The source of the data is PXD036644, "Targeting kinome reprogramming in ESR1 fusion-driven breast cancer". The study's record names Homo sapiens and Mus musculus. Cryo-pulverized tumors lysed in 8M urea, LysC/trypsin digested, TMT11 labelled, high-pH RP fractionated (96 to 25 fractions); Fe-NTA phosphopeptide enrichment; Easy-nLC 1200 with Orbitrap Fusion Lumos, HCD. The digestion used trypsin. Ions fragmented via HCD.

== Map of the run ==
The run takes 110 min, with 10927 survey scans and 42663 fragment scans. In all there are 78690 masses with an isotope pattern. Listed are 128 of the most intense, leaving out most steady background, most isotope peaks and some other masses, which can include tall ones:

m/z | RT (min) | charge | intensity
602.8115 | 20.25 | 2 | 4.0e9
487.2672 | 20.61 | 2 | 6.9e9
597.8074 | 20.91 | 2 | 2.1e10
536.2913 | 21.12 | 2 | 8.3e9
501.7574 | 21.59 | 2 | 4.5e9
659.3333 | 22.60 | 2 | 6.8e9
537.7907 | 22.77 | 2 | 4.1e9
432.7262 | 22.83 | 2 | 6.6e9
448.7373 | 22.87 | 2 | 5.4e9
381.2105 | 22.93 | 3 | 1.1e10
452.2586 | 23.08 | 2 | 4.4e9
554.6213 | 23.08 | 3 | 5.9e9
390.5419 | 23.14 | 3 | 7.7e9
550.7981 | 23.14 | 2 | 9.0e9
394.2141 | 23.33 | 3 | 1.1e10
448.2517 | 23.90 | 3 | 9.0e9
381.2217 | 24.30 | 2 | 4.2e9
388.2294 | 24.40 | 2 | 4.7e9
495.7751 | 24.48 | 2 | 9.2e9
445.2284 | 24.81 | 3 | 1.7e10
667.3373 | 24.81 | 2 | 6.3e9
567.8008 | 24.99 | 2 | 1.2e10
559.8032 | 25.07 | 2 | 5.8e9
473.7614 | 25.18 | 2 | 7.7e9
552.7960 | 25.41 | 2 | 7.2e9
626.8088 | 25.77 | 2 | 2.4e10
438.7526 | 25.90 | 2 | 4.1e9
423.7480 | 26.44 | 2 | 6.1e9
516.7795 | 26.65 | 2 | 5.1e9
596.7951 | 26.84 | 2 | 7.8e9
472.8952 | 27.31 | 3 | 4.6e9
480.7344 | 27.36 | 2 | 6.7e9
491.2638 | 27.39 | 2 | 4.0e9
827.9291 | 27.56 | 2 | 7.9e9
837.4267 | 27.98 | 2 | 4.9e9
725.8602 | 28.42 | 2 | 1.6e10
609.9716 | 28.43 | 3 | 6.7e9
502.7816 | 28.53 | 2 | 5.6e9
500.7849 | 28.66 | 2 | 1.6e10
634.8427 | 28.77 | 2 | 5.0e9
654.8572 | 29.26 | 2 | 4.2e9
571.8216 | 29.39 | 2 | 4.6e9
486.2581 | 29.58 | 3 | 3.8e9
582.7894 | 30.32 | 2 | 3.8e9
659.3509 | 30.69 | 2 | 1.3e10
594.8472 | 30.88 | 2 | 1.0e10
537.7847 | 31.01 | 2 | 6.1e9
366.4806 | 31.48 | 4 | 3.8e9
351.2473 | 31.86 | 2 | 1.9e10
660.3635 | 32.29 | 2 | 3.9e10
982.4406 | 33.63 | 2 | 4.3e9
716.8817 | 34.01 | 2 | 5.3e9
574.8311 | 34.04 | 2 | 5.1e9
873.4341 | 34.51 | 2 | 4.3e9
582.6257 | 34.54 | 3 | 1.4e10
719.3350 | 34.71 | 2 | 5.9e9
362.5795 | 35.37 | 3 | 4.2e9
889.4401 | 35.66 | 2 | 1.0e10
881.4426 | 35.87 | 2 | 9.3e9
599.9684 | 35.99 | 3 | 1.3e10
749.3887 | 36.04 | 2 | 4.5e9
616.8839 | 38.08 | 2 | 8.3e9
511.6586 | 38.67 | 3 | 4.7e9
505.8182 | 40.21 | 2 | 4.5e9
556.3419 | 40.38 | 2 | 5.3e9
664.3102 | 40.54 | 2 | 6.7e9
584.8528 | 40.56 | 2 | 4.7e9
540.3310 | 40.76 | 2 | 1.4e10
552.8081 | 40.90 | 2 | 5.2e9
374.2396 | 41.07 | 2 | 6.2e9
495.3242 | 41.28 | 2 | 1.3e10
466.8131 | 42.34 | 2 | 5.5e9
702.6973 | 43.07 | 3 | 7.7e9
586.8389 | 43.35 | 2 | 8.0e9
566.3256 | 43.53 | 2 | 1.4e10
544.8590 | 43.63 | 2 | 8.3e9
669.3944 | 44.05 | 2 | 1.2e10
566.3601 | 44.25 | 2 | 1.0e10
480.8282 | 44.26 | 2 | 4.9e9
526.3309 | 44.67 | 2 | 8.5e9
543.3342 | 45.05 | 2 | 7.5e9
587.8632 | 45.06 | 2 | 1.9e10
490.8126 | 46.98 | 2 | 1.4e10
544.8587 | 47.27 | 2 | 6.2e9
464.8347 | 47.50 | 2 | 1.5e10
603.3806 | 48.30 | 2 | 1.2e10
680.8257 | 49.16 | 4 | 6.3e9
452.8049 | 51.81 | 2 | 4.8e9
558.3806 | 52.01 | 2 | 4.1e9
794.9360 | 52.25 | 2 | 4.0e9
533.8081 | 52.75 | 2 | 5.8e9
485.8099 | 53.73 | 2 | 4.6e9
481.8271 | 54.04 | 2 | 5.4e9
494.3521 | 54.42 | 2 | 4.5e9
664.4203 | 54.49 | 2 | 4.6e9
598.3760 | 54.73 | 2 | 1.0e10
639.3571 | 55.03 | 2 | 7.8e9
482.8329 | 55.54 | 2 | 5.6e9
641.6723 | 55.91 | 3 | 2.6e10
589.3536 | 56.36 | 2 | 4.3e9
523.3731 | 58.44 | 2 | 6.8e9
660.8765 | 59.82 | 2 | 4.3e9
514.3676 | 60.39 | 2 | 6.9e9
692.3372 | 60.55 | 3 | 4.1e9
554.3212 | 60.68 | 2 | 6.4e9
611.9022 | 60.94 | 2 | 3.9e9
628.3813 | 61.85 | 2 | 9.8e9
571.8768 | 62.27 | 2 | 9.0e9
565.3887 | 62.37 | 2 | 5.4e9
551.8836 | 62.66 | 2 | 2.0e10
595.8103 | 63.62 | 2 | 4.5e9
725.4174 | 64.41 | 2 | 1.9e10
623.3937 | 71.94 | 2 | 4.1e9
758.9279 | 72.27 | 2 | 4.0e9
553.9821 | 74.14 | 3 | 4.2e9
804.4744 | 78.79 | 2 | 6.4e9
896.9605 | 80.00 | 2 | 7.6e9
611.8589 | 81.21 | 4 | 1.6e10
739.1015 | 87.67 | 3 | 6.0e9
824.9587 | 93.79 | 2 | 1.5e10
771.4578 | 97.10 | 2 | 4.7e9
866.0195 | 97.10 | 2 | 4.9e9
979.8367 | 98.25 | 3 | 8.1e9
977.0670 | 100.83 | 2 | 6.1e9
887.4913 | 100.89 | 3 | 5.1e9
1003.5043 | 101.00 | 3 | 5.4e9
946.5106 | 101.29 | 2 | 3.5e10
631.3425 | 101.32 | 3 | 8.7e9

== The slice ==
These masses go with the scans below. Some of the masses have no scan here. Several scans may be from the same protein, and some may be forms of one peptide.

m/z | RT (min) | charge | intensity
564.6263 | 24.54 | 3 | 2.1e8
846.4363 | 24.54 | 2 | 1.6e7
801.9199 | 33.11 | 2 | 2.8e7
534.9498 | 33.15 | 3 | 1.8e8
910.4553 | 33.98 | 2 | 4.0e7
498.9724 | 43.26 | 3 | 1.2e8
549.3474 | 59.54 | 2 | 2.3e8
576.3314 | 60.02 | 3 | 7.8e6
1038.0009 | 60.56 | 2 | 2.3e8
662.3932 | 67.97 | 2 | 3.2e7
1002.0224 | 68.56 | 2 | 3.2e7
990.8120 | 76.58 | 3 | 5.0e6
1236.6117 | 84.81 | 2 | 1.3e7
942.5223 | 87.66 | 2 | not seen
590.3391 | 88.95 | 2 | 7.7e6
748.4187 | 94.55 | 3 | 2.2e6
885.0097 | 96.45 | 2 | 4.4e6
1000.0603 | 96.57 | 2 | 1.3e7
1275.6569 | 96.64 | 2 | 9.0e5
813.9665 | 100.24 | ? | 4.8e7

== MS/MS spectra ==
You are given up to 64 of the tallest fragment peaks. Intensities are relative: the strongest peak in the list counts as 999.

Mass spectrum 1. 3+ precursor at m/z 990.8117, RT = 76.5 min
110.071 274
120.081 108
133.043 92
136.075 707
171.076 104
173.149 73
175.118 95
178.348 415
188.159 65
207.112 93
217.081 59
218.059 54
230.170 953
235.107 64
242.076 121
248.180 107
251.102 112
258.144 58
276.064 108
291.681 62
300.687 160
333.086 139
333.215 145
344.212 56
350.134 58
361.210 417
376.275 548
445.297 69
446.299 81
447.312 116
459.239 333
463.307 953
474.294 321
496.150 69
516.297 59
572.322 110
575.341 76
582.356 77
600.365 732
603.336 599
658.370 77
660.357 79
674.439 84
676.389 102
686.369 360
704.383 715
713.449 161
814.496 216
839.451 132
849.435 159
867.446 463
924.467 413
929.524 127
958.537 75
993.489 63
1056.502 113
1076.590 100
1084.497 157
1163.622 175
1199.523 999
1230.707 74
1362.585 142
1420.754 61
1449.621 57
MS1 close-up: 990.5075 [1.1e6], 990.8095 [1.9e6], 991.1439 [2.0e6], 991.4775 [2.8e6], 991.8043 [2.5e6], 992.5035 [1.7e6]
Peak annotations:
y1: 376.28
y2: 463.31
y3: 600.37
y3++: 300.69
y4: 713.45
y5: 814.50
y6: 929.52
y7: 1076.59
y8: 1163.62
y11: 1420.75
b1: 361.21
b2: 474.29
b3: 603.34
b4: 704.38
b5: 867.45
b6: 924.47
b7: 1084.50
b8: 1199.52
b9: 1362.59
b10: 1449.62
y2-H2O: 445.30
y3-H2O: 582.36
y3-H2O++: 291.68
b4-H2O: 686.37
b5-H2O: 849.44
a1: 333.22
a2: 446.30
a3: 575.34
a4: 676.39
a5: 839.45
a7: 1056.50
int(SF-CO): 207.11
int(DT): 217.08
int(GC(+57.02)): 218.06
int(SF): 235.11
int(YS): 251.10
int(SGL): 258.14
int(C(+57.02)D): 276.06
int(GC(+57.02)D): 333.09
int(SFD): 350.13
int(YGC(+57.02)D): 496.15
imm H: 110.07
imm F: 120.08
imm C(cam): 133.04
imm Y: 136.08
cleaved tag: 230.17
Possible sequences:
1. (+229.16)-MIETYGC(+57.02)DYSTSGLSFDTLHSK(+229.16) - firm, 99%
From: Transmembrane protein 168 (TMEM168, Q9H0V1)

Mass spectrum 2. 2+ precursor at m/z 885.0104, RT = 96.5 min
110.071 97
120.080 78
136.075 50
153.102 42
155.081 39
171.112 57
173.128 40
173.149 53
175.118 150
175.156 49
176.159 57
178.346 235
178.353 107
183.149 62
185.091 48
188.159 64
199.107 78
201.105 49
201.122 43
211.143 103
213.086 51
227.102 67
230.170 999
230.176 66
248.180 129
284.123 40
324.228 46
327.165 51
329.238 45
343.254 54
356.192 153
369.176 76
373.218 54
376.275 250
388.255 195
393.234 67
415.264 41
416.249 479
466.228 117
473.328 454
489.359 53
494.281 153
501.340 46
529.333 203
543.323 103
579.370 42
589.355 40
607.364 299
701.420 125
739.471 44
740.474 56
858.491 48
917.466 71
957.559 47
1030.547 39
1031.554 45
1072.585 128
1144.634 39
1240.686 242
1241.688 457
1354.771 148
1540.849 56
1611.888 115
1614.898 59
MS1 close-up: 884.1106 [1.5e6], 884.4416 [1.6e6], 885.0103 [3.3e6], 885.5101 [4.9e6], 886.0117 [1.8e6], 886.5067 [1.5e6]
Peak annotations:
y1: 175.12
y3: 373.22
y5: 543.32
y9: 917.47
y10: 1030.55
y12: 1240.69
b1: 416.25
b2: 529.33
b4: 739.47
y3-NH3: 356.19
a1: 388.26
a2: 501.34
int(LPL): 324.23
cleaved tag: 230.17
y10 iso1: 1031.55
Possible sequences:
1. (+229.16)-WLPLITGSEGLPTR - firm, 99%
From: Cytosolic endo-beta-N-acetylglucosaminidase (Engase, Q8BX80, Mus musculus)

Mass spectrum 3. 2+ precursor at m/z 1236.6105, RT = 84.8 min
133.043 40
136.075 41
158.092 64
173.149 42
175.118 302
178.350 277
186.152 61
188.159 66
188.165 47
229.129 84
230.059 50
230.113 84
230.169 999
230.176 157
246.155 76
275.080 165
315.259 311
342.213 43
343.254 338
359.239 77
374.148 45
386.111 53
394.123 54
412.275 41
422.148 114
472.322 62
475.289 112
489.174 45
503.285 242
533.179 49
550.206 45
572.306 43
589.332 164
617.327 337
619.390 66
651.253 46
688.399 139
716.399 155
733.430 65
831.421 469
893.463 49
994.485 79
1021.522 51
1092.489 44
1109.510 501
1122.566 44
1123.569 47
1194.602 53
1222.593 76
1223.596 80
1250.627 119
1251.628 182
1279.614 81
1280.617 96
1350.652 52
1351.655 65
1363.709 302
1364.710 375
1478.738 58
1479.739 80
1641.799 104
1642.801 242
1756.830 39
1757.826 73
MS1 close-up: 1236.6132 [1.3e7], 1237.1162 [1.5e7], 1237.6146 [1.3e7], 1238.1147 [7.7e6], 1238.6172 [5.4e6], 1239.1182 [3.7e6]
Peak annotations:
y1: 175.12
y2: 246.16
y3: 359.24
y4: 472.32
y5: 619.39
y6: 733.43
y7: 893.46
y8: 1021.52
y9: 1122.57
y11: 1250.63
y12: 1363.71
y13: 1478.74
y14: 1641.80
y15: 1756.83
b1: 343.25
b2: 503.29
b3: 617.33
b4: 716.40
b5: 831.42
b6: 994.49
b7: 1109.51
b8: 1222.59
b9: 1279.61
b10: 1350.65
y1-NH3: 158.09
y2-NH3: 229.13
y3-NH3: 342.21
b7-NH3: 1092.49
a1: 315.26
a2: 475.29
a3: 589.33
a4: 688.40
a8: 1194.60
a9: 1251.63
int(TQ): 230.11
int(C(+57.02)N): 275.08
int(C(+57.02)NV): 374.15
int(DYD): 394.12
int(C(+57.02)NF): 422.15
int(C(+57.02)NVD): 489.17
int(QC(+57.02)NF): 550.21
imm C(cam): 133.04
imm Y: 136.08
cleaved tag: 230.17
y9 iso1: 1123.57
b8 iso1: 1223.60
b9 iso1: 1280.62
b10 iso1: 1351.66
y12 iso1: 1364.71
y13 iso1: 1479.74
y15 iso1: 1757.83
Possible sequences:
1. (+229.16)-IC(+57.02)NVDYDIGATQC(+57.02)NFILAR - firm, 99%
From: Adipocyte enhancer-binding protein 1 (Aebp1, Q640N1, Mus musculus)

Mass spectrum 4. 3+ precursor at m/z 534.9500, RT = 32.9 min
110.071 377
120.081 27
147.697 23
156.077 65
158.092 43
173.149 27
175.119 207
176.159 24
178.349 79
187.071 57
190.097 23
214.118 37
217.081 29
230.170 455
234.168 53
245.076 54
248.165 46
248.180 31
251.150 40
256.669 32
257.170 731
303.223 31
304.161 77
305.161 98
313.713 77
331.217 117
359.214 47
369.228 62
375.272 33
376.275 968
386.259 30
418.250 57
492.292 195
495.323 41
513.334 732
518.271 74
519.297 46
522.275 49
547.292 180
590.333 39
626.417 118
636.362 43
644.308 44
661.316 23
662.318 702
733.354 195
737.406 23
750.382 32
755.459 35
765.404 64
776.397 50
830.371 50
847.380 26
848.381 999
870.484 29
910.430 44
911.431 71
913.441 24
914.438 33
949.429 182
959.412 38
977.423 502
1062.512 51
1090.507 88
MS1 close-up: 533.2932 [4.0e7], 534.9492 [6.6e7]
Peak annotations:
y1: 376.28
y2: 513.33
y2++: 257.17
y3: 626.42
y3++: 313.71
y4: 755.46
y5: 870.48
b1: 331.22
b2: 418.25
b3: 547.29
b4: 662.32
b5: 733.35
b6: 848.38
b7: 977.42
b8: 1090.51
y2-H2O: 495.32
y4-H2O++: 369.23
b4-H2O: 644.31
b6-H2O: 830.37
b7-H2O: 959.41
a1: 303.22
a3: 519.30
a7: 949.43
a8: 1062.51
int(DA): 187.07
int(SE): 217.08
int(ED): 245.08
int(LH): 251.15
imm H: 110.07
cleaved tag: 230.17
Possible sequences:
1. (+229.16)-TSEDADELHK(+229.16) - firm, 99%
From: Nuclear pore complex protein Nup50 (NUP50, Q9UKX7)

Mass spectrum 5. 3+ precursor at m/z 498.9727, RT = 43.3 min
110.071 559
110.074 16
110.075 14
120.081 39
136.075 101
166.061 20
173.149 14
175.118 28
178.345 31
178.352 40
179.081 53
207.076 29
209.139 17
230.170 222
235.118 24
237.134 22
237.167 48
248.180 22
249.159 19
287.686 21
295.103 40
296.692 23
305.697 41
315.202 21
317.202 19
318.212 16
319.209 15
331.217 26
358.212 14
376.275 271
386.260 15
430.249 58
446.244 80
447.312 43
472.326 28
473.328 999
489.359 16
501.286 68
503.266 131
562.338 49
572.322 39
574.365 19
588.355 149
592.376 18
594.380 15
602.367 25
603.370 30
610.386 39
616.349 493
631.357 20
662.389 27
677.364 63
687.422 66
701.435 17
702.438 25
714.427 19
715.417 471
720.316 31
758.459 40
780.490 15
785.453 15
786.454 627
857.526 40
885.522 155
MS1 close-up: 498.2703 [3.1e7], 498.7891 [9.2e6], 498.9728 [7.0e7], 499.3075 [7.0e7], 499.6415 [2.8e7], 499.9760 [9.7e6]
Peak annotations:
y1: 376.28
y2: 473.33
y2++: 237.17
y3: 610.39
y3++: 305.70
y5: 780.49
b1: 331.22
b2: 446.24
b3: 503.27
b4: 616.35
b5: 715.42
b6: 786.45
b7: 885.52
y3-H2O: 592.38
a4: 588.36
a5: 687.42
a6: 758.46
a7: 857.53
int(VH-CO): 209.14
int(HP): 235.12
int(VH): 237.13
imm H: 110.07
cleaved tag: 230.17
Possible sequences:
1. (+229.16)-TDGLVAVHPK(+229.16) - firm, 99%
From: ATP-dependent DNA/RNA helicase DHX36 (DHX36, Q9H2U1)

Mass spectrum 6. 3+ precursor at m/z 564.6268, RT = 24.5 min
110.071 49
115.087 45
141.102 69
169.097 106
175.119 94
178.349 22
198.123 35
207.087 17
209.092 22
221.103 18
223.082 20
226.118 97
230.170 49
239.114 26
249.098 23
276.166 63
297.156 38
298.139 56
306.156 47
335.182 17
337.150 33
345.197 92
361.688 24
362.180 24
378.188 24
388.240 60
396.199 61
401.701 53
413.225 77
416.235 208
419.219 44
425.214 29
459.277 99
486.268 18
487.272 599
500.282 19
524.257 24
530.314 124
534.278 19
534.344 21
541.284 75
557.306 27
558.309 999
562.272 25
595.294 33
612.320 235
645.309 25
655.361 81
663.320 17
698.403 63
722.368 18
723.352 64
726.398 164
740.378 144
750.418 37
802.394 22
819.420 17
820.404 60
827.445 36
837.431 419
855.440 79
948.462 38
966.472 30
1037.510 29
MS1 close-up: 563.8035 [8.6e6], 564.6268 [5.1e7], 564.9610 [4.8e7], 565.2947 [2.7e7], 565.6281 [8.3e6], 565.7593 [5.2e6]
Peak annotations:
y1: 175.12
y2: 276.17
y3: 413.23
y4: 541.28
y5: 612.32
y6: 740.38
y7: 837.43
y7++: 419.22
y8: 966.47
y9: 1037.51
b1: 345.20
b2: 416.24
b3: 487.27
b4: 558.31
b5: 655.36
b6: 726.40
b7: 855.44
y3-NH3: 396.20
y4-NH3: 524.26
y5-NH3: 595.29
y6-H2O: 722.37
y6-NH3: 723.35
y6-H2O++: 361.69
y6-NH3++: 362.18
y7-H2O: 819.42
y7-NH3: 820.40
y8-H2O: 948.46
a2: 388.24
a3: 459.28
a4: 530.31
a6: 698.40
a7: 827.45
int(AP-CO): 141.10
int(AP): 169.10
int(PQ-CO): 198.12
int(HT-H2O): 221.10
int(PQ): 226.12
int(HT): 239.11
int(PQA): 297.16
int(PAE): 298.14
int(PQAQ): 425.21
int(PQAQH): 562.27
int(PQAQHT): 663.32
imm H: 110.07
cleaved tag: 230.17
Possible sequences:
1. (+229.16)-DAAAPAEPQAQHTR - firm, 99%
From: Wolframin (WFS1, O76024)

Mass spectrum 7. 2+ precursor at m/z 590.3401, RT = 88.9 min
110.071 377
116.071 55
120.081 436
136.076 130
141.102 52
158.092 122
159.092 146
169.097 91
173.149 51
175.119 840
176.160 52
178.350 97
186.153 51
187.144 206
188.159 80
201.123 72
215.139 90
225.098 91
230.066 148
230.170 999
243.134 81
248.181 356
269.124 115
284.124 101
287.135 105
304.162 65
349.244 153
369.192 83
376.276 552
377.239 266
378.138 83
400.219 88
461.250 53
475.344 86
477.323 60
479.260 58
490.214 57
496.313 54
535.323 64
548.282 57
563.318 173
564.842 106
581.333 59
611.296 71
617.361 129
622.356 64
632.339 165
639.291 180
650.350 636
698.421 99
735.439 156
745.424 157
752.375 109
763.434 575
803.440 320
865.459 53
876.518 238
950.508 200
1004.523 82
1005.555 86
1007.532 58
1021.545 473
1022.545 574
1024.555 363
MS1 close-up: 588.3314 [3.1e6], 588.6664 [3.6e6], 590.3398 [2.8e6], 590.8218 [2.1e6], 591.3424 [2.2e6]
Peak annotations:
y1: 175.12
y2: 304.16
y5: 617.36
y6: 803.44
b1: 377.24
b2: 563.32
b3: 650.35
b4: 763.43
b5: 876.52
b6: 1005.56
y1-NH3: 158.09
y2-NH3: 287.14
y3-NH3: 400.22
b3-H2O: 632.34
b4-H2O: 745.42
a1: 349.24
a2: 535.32
a3: 622.36
a4: 735.44
parent-H2O++: 581.33
int(SL): 201.12
int(LE-CO): 215.14
int(LE): 243.13
imm F: 120.08
imm W: 159.09
cleaved tag: 230.17
Possible sequences:
1. (+229.16)-FWSLLER - firm, 99%
From: Cytosolic endo-beta-N-acetylglucosaminidase (Engase, Q8BX80, Mus musculus)

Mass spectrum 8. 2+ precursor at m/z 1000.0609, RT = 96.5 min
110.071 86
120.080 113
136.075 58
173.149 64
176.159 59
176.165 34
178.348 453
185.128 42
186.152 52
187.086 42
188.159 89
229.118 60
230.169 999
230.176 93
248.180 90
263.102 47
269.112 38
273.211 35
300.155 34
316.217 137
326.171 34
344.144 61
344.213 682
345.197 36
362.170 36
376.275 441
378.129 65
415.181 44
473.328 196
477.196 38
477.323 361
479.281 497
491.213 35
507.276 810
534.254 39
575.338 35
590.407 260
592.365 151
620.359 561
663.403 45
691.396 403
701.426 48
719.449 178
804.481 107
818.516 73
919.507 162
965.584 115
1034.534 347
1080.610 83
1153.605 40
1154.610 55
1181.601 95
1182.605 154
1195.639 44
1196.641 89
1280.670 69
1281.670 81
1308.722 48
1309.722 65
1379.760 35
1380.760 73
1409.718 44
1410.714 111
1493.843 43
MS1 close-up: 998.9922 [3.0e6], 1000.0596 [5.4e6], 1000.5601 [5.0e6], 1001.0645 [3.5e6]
Peak annotations:
y1: 376.28
y2: 477.32
y3: 590.41
y4: 719.45
y5: 818.52
y6: 965.58
y7: 1080.61
y8: 1195.64
y9: 1308.72
y10: 1379.76
b1: 344.21
b2: 507.28
b3: 620.36
b4: 691.40
b5: 804.48
b6: 919.51
b7: 1034.53
b8: 1181.60
b9: 1280.67
b10: 1409.72
a1: 316.22
a2: 479.28
a3: 592.37
a4: 663.40
a8: 1153.61
int(IA): 185.13
int(LD): 229.12
int(DF): 263.10
int(ALD): 300.16
int(LDD): 344.14
int(DFV): 362.17
int(DDF): 378.13
int(ALDD): 415.18
int(DDFV): 477.20
int(LDDF): 491.21
imm F: 120.08
imm Y: 136.08
cleaved tag: 230.17
a8 iso1: 1154.61
b9 iso1: 1281.67
y9 iso1: 1309.72
Possible sequences:
1. (+229.16)-NYIALDDFVEITK(+229.16) - tentative, 50%
2. (+229.16)-NYIALDDFVELTK(+229.16) - tentative, 50%
Leucine and isoleucine cannot be told apart here.
From: Wolframin (WFS1, O76024)

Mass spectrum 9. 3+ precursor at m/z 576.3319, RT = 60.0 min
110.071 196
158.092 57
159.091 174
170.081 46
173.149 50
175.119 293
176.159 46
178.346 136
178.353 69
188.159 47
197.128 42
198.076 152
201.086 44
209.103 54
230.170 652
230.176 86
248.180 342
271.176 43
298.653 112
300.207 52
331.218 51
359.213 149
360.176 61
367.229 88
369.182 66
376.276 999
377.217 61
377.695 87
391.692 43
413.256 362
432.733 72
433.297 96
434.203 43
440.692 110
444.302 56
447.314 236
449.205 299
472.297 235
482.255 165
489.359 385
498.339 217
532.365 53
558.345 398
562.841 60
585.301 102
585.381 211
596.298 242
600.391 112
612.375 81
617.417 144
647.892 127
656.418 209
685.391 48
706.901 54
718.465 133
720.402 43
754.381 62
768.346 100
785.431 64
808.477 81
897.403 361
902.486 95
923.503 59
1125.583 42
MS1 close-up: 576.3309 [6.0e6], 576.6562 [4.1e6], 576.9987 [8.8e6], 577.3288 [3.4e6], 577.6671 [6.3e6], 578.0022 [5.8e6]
Peak annotations:
y1: 175.12
y4: 498.34
y7++: 413.26
b1: 359.21
b2: 472.30
b3: 585.38
b4: 656.42
b6: 902.49
b11++: 720.40
y1-NH3: 158.09
y2-NH3: 271.18
y7-NH3: 808.48
y8-NH3: 923.50
y10-NH3: 1125.58
a1: 331.22
a2: 444.30
cleaved tag: 230.17
Possible sequences:
1. (+229.16)-EILAMN(+0.98)GNRPILR - firm, 99%
From: Adipocyte enhancer-binding protein 1 (Aebp1, Q640N1, Mus musculus)

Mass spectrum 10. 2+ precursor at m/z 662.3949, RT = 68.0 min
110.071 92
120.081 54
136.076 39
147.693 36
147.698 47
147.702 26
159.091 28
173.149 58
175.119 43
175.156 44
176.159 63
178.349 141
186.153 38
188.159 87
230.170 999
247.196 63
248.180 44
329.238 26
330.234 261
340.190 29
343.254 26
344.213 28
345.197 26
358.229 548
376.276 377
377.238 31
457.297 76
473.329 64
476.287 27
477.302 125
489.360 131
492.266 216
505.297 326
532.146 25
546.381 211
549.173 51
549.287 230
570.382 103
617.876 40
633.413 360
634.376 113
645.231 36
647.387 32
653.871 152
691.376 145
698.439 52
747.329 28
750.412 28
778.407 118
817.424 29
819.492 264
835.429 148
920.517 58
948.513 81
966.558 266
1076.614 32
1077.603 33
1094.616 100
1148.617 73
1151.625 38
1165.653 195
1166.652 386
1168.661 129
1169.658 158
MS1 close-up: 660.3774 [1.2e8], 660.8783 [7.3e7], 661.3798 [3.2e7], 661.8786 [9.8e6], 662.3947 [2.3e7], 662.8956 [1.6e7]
Peak annotations:
y1: 376.28
y2: 489.36
y3: 546.38
y4: 633.41
y5: 819.49
y6: 966.56
b1: 358.23
b2: 505.30
b3: 691.38
b4: 778.41
b5: 835.43
b6: 948.51
b5-H2O: 817.42
a1: 330.23
a2: 477.30
a4: 750.41
a6: 920.52
imm F: 120.08
imm W: 159.09
cleaved tag: 230.17
Possible sequences:
1. (+229.16)-QFWSGLK(+229.16) - firm, 99%
From: Intron Large complex component GCFC2 (GCFC2, P16383)

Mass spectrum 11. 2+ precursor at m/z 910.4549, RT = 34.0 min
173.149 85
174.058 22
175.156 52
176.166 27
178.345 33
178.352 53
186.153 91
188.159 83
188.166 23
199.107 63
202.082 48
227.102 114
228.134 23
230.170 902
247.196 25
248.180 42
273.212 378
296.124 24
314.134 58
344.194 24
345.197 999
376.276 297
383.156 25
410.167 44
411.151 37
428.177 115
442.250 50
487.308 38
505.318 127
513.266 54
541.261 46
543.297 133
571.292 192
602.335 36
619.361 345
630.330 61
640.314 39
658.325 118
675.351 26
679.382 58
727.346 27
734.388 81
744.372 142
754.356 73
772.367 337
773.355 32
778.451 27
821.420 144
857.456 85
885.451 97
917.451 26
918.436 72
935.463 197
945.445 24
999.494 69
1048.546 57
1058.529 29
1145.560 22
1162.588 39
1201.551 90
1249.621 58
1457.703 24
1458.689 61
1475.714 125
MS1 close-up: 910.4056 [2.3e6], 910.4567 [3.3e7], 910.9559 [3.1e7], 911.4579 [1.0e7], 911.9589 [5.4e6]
Peak annotations:
y1: 376.28
y2: 505.32
y3: 619.36
y4: 734.39
y5: 821.42
y6: 935.46
y7: 1048.55
y8: 1162.59
y9: 1249.62
y11: 1475.71
b1: 345.20
b2: 442.25
b3: 571.29
b4: 658.33
b5: 772.37
b6: 885.45
b7: 999.49
b9: 1201.55
y2-H2O: 487.31
y3-NH3: 602.34
y6-H2O: 917.45
y6-NH3: 918.44
y8-NH3: 1145.56
y11-H2O: 1457.70
y11-NH3: 1458.69
b4-H2O: 640.31
b5-H2O: 754.36
a3: 543.30
a4: 630.33
a5: 744.37
a6: 857.46
int(PE-CO): 199.11
int(SN): 202.08
int(PE): 227.10
int(NI): 228.13
int(PES-H2O): 296.12
int(PES): 314.13
int(PESN): 428.18
int(PESNI): 541.26
cleaved tag: 230.17
Possible sequences:
1. (+229.16)-DPESNINSDNEK(+229.16) - firm, 99%
From: ATP-dependent DNA/RNA helicase DHX36 (DHX36, Q9H2U1)

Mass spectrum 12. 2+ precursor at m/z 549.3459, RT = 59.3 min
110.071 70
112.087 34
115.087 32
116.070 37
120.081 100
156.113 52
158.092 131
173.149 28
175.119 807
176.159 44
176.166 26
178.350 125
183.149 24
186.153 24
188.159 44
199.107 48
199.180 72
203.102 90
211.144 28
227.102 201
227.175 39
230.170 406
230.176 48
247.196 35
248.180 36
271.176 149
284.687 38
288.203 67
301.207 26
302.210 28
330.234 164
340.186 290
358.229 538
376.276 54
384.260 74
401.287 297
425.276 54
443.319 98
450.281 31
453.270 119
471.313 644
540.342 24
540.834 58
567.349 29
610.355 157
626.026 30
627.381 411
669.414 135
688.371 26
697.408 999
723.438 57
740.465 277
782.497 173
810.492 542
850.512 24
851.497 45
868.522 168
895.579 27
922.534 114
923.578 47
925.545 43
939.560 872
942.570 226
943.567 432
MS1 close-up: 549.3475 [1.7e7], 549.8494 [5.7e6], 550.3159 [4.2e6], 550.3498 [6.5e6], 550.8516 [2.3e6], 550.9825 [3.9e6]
Peak annotations:
y1: 175.12
y2: 288.20
y3: 401.29
y5: 627.38
y6: 740.47
b1: 358.23
b2: 471.31
b4: 697.41
b5: 810.49
b6: 923.58
y1-NH3: 158.09
y2-NH3: 271.18
y3-NH3: 384.26
y5-NH3: 610.36
y6-NH3: 723.44
a1: 330.23
a2: 443.32
a4: 669.41
a5: 782.50
a6: 895.58
parent-H2O++: 540.34
parent-NH3++: 540.83
int(LP-CO): 183.15
int(PE-CO): 199.11
int(IL-CO): 199.18
int(LP): 211.14
int(PE): 227.10
int(IL): 227.18
int(LPE): 340.19
int(LPEI): 453.27
imm R-NH3: 112.09
cleaved tag: 230.17
Possible sequences:
1. (+229.16)-QLPEILR - tentative, 60%
2. (+229.16)-QLPELIR - tentative, 40%
Leucine and isoleucine cannot be told apart here.
From: ATP-dependent DNA/RNA helicase DHX36 (DHX36, Q9H2U1) (or a close relative)

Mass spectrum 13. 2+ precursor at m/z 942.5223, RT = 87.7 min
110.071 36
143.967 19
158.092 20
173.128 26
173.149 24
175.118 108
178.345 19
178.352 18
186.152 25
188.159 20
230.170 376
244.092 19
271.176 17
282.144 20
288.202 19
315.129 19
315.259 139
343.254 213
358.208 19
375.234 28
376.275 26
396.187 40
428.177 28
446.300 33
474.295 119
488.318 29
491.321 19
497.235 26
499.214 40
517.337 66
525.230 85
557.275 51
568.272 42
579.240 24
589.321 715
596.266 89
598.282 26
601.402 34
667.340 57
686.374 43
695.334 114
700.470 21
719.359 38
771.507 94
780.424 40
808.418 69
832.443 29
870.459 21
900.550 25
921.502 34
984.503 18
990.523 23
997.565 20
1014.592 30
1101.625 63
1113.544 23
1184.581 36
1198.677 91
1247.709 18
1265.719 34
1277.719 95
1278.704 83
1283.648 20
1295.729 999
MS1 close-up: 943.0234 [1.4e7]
Peak annotations:
y1: 175.12
y2: 288.20
y3: 375.23
y4: 488.32
y5: 601.40
y6: 700.47
y7: 771.51
y8: 900.55
y9: 1014.59
y10: 1101.63
y11: 1198.68
y12: 1295.73
b1: 343.25
b2: 474.30
b3: 589.32
b4: 686.37
b6: 870.46
b7: 984.50
b8: 1113.54
b9: 1184.58
b10: 1283.65
y1-NH3: 158.09
y2-NH3: 271.18
y3-NH3: 358.21
y9-NH3: 997.57
y12-H2O: 1277.72
y12-NH3: 1278.70
a1: 315.26
a2: 446.30
int(NE): 244.09
int(PPS): 282.14
int(NEA): 315.13
int(PPSN): 396.19
int(PSNE): 428.18
int(PSNEA): 499.21
int(PPSNE): 525.23
int(PPSNEA): 596.27
int(PSNEAV): 598.28
cleaved tag: 230.17
Possible sequences:
1. (+229.16)-LMDPPSNEAVLLSIR - firm, 99%
From: ATP-dependent DNA/RNA helicase DHX36 (DHX36, Q9H2U1)

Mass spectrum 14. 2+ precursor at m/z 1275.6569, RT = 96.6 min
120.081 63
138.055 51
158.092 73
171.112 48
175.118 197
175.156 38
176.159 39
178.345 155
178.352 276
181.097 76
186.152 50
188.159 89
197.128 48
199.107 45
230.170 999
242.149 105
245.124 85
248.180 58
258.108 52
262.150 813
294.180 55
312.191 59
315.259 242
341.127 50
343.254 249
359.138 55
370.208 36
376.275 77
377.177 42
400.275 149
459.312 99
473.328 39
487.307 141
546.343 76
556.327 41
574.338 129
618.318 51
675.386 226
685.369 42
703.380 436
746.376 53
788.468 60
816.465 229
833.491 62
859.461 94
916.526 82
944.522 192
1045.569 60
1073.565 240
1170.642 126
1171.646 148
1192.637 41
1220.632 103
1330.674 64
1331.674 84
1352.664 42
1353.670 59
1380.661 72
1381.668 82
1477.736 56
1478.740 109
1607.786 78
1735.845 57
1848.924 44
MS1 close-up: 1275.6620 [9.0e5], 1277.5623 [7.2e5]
Peak annotations:
y1: 175.12
y2: 262.15
y3: 377.18
y5: 618.32
y6: 746.38
y7: 859.46
y10: 1170.64
y11: 1330.67
b1: 343.25
b2: 400.28
b3: 487.31
b4: 574.34
b5: 703.38
b6: 816.47
b7: 944.52
b8: 1073.57
b9: 1220.63
b10: 1380.66
y1-NH3: 158.09
y2-NH3: 245.12
b4-H2O: 556.33
b5-H2O: 685.37
a1: 315.26
a3: 459.31
a4: 546.34
a5: 675.39
a6: 788.47
a7: 916.53
a8: 1045.57
a9: 1192.64
a10: 1352.66
int(PT-CO): 171.11
int(PT-H2O): 181.10
int(PT): 199.11
int(LQ): 242.15
int(QE): 258.11
int(PTI-H2O): 294.18
int(PTI): 312.19
int(C(+57.02)PT-H2O): 341.13
int(C(+57.02)PT): 359.14
int(LQQ): 370.21
imm F: 120.08
cleaved tag: 230.17
y10 iso1: 1171.65
y11 iso1: 1331.67
a10 iso1: 1353.67
b10 iso1: 1381.67
Possible sequences:
1. (+229.16)-IGSSELQEFC(+57.02)PTILQQLDSR - firm, 99%
From: Metal cation symporter ZIP14 (SLC39A14, Q15043)

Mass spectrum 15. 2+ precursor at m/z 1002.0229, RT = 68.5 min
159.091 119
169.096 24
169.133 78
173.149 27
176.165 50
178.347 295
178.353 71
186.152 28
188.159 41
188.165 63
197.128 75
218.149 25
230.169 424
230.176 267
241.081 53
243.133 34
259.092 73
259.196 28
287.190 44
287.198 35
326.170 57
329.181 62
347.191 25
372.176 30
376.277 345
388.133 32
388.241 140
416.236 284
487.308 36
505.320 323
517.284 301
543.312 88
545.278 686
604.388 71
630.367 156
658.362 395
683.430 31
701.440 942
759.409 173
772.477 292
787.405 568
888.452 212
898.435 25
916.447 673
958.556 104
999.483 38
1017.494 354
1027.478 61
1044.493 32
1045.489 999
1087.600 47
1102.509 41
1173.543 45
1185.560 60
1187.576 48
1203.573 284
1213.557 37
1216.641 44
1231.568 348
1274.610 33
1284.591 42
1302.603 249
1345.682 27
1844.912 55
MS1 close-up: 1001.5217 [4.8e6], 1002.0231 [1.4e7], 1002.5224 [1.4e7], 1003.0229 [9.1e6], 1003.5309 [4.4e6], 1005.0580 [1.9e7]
Peak annotations:
y1: 376.28
y2: 505.32
y3: 604.39
y4: 701.44
y5: 772.48
y6: 958.56
y7: 1087.60
y8: 1216.64
y9: 1345.68
b1: 287.19
b2: 416.24
b3: 545.28
b4: 658.36
b5: 787.41
b6: 916.45
b7: 1045.49
b8: 1231.57
b9: 1302.60
y2-H2O: 487.31
y4-H2O: 683.43
b6-H2O: 898.44
b7-H2O: 1027.48
b8-H2O: 1213.56
b9-H2O: 1284.59
a1: 259.20
a2: 388.24
a3: 517.28
a4: 630.37
a5: 759.41
a6: 888.45
a7: 1017.49
a8: 1203.57
a9: 1274.61
int(AP): 169.10
int(PV-CO): 169.13
int(PV): 197.13
int(EE-H2O): 241.08
int(EL): 243.13
int(EE): 259.09
int(PVE): 326.17
int(EEL): 372.18
int(EEE): 388.13
imm W: 159.09
cleaved tag: 230.17
Possible sequences:
1. (+229.16)-GEELEEEWAPVEK(+229.16) - firm, 99%
From: Adipocyte enhancer-binding protein 1 (Aebp1, Q640N1, Mus musculus)

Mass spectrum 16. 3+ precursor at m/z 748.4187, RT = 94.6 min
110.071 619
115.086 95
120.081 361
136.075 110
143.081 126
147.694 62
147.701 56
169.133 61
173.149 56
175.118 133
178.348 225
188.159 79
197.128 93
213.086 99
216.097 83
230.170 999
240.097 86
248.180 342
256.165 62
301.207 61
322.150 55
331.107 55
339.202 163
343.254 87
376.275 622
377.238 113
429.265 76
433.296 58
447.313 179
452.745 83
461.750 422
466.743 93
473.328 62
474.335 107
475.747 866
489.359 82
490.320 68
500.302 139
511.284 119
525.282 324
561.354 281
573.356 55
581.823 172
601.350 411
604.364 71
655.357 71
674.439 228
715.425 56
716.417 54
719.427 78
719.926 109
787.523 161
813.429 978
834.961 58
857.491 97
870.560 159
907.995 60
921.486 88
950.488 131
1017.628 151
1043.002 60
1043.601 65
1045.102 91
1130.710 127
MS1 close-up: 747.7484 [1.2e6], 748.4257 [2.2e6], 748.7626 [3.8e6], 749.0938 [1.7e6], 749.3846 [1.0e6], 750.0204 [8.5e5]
Peak annotations:
y1: 376.28
y2: 447.31
y3: 561.35
y4: 674.44
y5: 787.52
b1: 301.21
b2: 429.27
b3: 500.30
b4: 601.35
b6: 813.43
b7: 950.49
b7++: 475.75
b8++: 525.28
b9++: 581.82
b10++: 655.36
y6-CH4SO: 870.56
y7-CH4SO: 1017.63
y8-CH4SO: 1130.71
b7-H2O++: 466.74
a4: 573.36
int(PD): 213.09
imm H: 110.07
imm F: 120.08
cleaved tag: 230.17
Possible sequences:
1. (+229.16)-AQATPDHVLFM(+15.99)LLNAK(+229.16) - good, 90%
From: Disco-interacting protein 2 homolog B (DIP2B, Q9P265)

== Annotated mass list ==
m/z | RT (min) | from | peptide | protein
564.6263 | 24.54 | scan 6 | (+229.16)-DAAAPAEPQAQHTR | WFS1
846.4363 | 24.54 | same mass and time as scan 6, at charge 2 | (+229.16)-DAAAPAEPQAQHTR | WFS1
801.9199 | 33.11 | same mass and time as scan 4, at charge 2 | (+229.16)-TSEDADELHK(+229.16) | NUP50
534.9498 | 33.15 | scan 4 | (+229.16)-TSEDADELHK(+229.16) | NUP50
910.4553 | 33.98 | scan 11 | (+229.16)-DPESNINSDNEK(+229.16) | DHX36
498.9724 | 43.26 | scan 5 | (+229.16)-TDGLVAVHPK(+229.16) | DHX36
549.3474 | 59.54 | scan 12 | (+229.16)-QLPEILR (I or L uncertain) | DHX36 (or a close relative)
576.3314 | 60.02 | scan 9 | (+229.16)-EILAMN(+0.98)GNRPILR | Aebp1
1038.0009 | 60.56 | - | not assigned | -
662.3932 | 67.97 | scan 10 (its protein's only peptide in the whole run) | (+229.16)-QFWSGLK(+229.16) | GCFC2 (rests on one peptide)
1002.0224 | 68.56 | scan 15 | (+229.16)-GEELEEEWAPVEK(+229.16) | Aebp1
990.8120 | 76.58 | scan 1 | (+229.16)-MIETYGC(+57.02)DYSTSGLSFDTLHSK(+229.16) | TMEM168
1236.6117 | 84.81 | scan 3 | (+229.16)-IC(+57.02)NVDYDIGATQC(+57.02)NFILAR | Aebp1
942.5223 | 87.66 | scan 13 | (+229.16)-LMDPPSNEAVLLSIR | DHX36
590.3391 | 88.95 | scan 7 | (+229.16)-FWSLLER | Engase
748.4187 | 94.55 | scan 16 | (+229.16)-AQATPDHVLFM(+15.99)LLNAK(+229.16) | DIP2B
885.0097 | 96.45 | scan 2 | (+229.16)-WLPLITGSEGLPTR | Engase
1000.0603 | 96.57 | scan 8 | (+229.16)-NYIALDDFVEITK(+229.16) (I or L uncertain) | WFS1
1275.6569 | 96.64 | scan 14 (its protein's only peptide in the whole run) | (+229.16)-IGSSELQEFC(+57.02)PTILQQLDSR | SLC39A14 (rests on one peptide)
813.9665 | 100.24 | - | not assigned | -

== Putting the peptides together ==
- Scans 2 and 7: 2 peptides of Cytosolic endo-beta-N-acetylglucosaminidase (Engase, Q8BX80, Mus musculus). These scans cover residues 374-380 and 620-633 of its 734 residues.
- Scans 3, 9 and 15: 3 peptides of Adipocyte enhancer-binding protein 1 (Aebp1, Q640N1, Mus musculus). These scans cover residues 361-373, 957-975 and 983-995 of its 1128 residues.
- Scans 5, 11, 12 and 13: 4 peptides of ATP-dependent DNA/RNA helicase DHX36 (DHX36, Q9H2U1). These scans cover residues 627-633, 658-672, 818-829 and 863-872 of its 1008 residues. 1 of the peptides could also come from a close relative.
- Scans 6 and 8: 2 peptides of Wolframin (WFS1, O76024). These scans cover residues 56-69 and 240-252 of its 890 residues.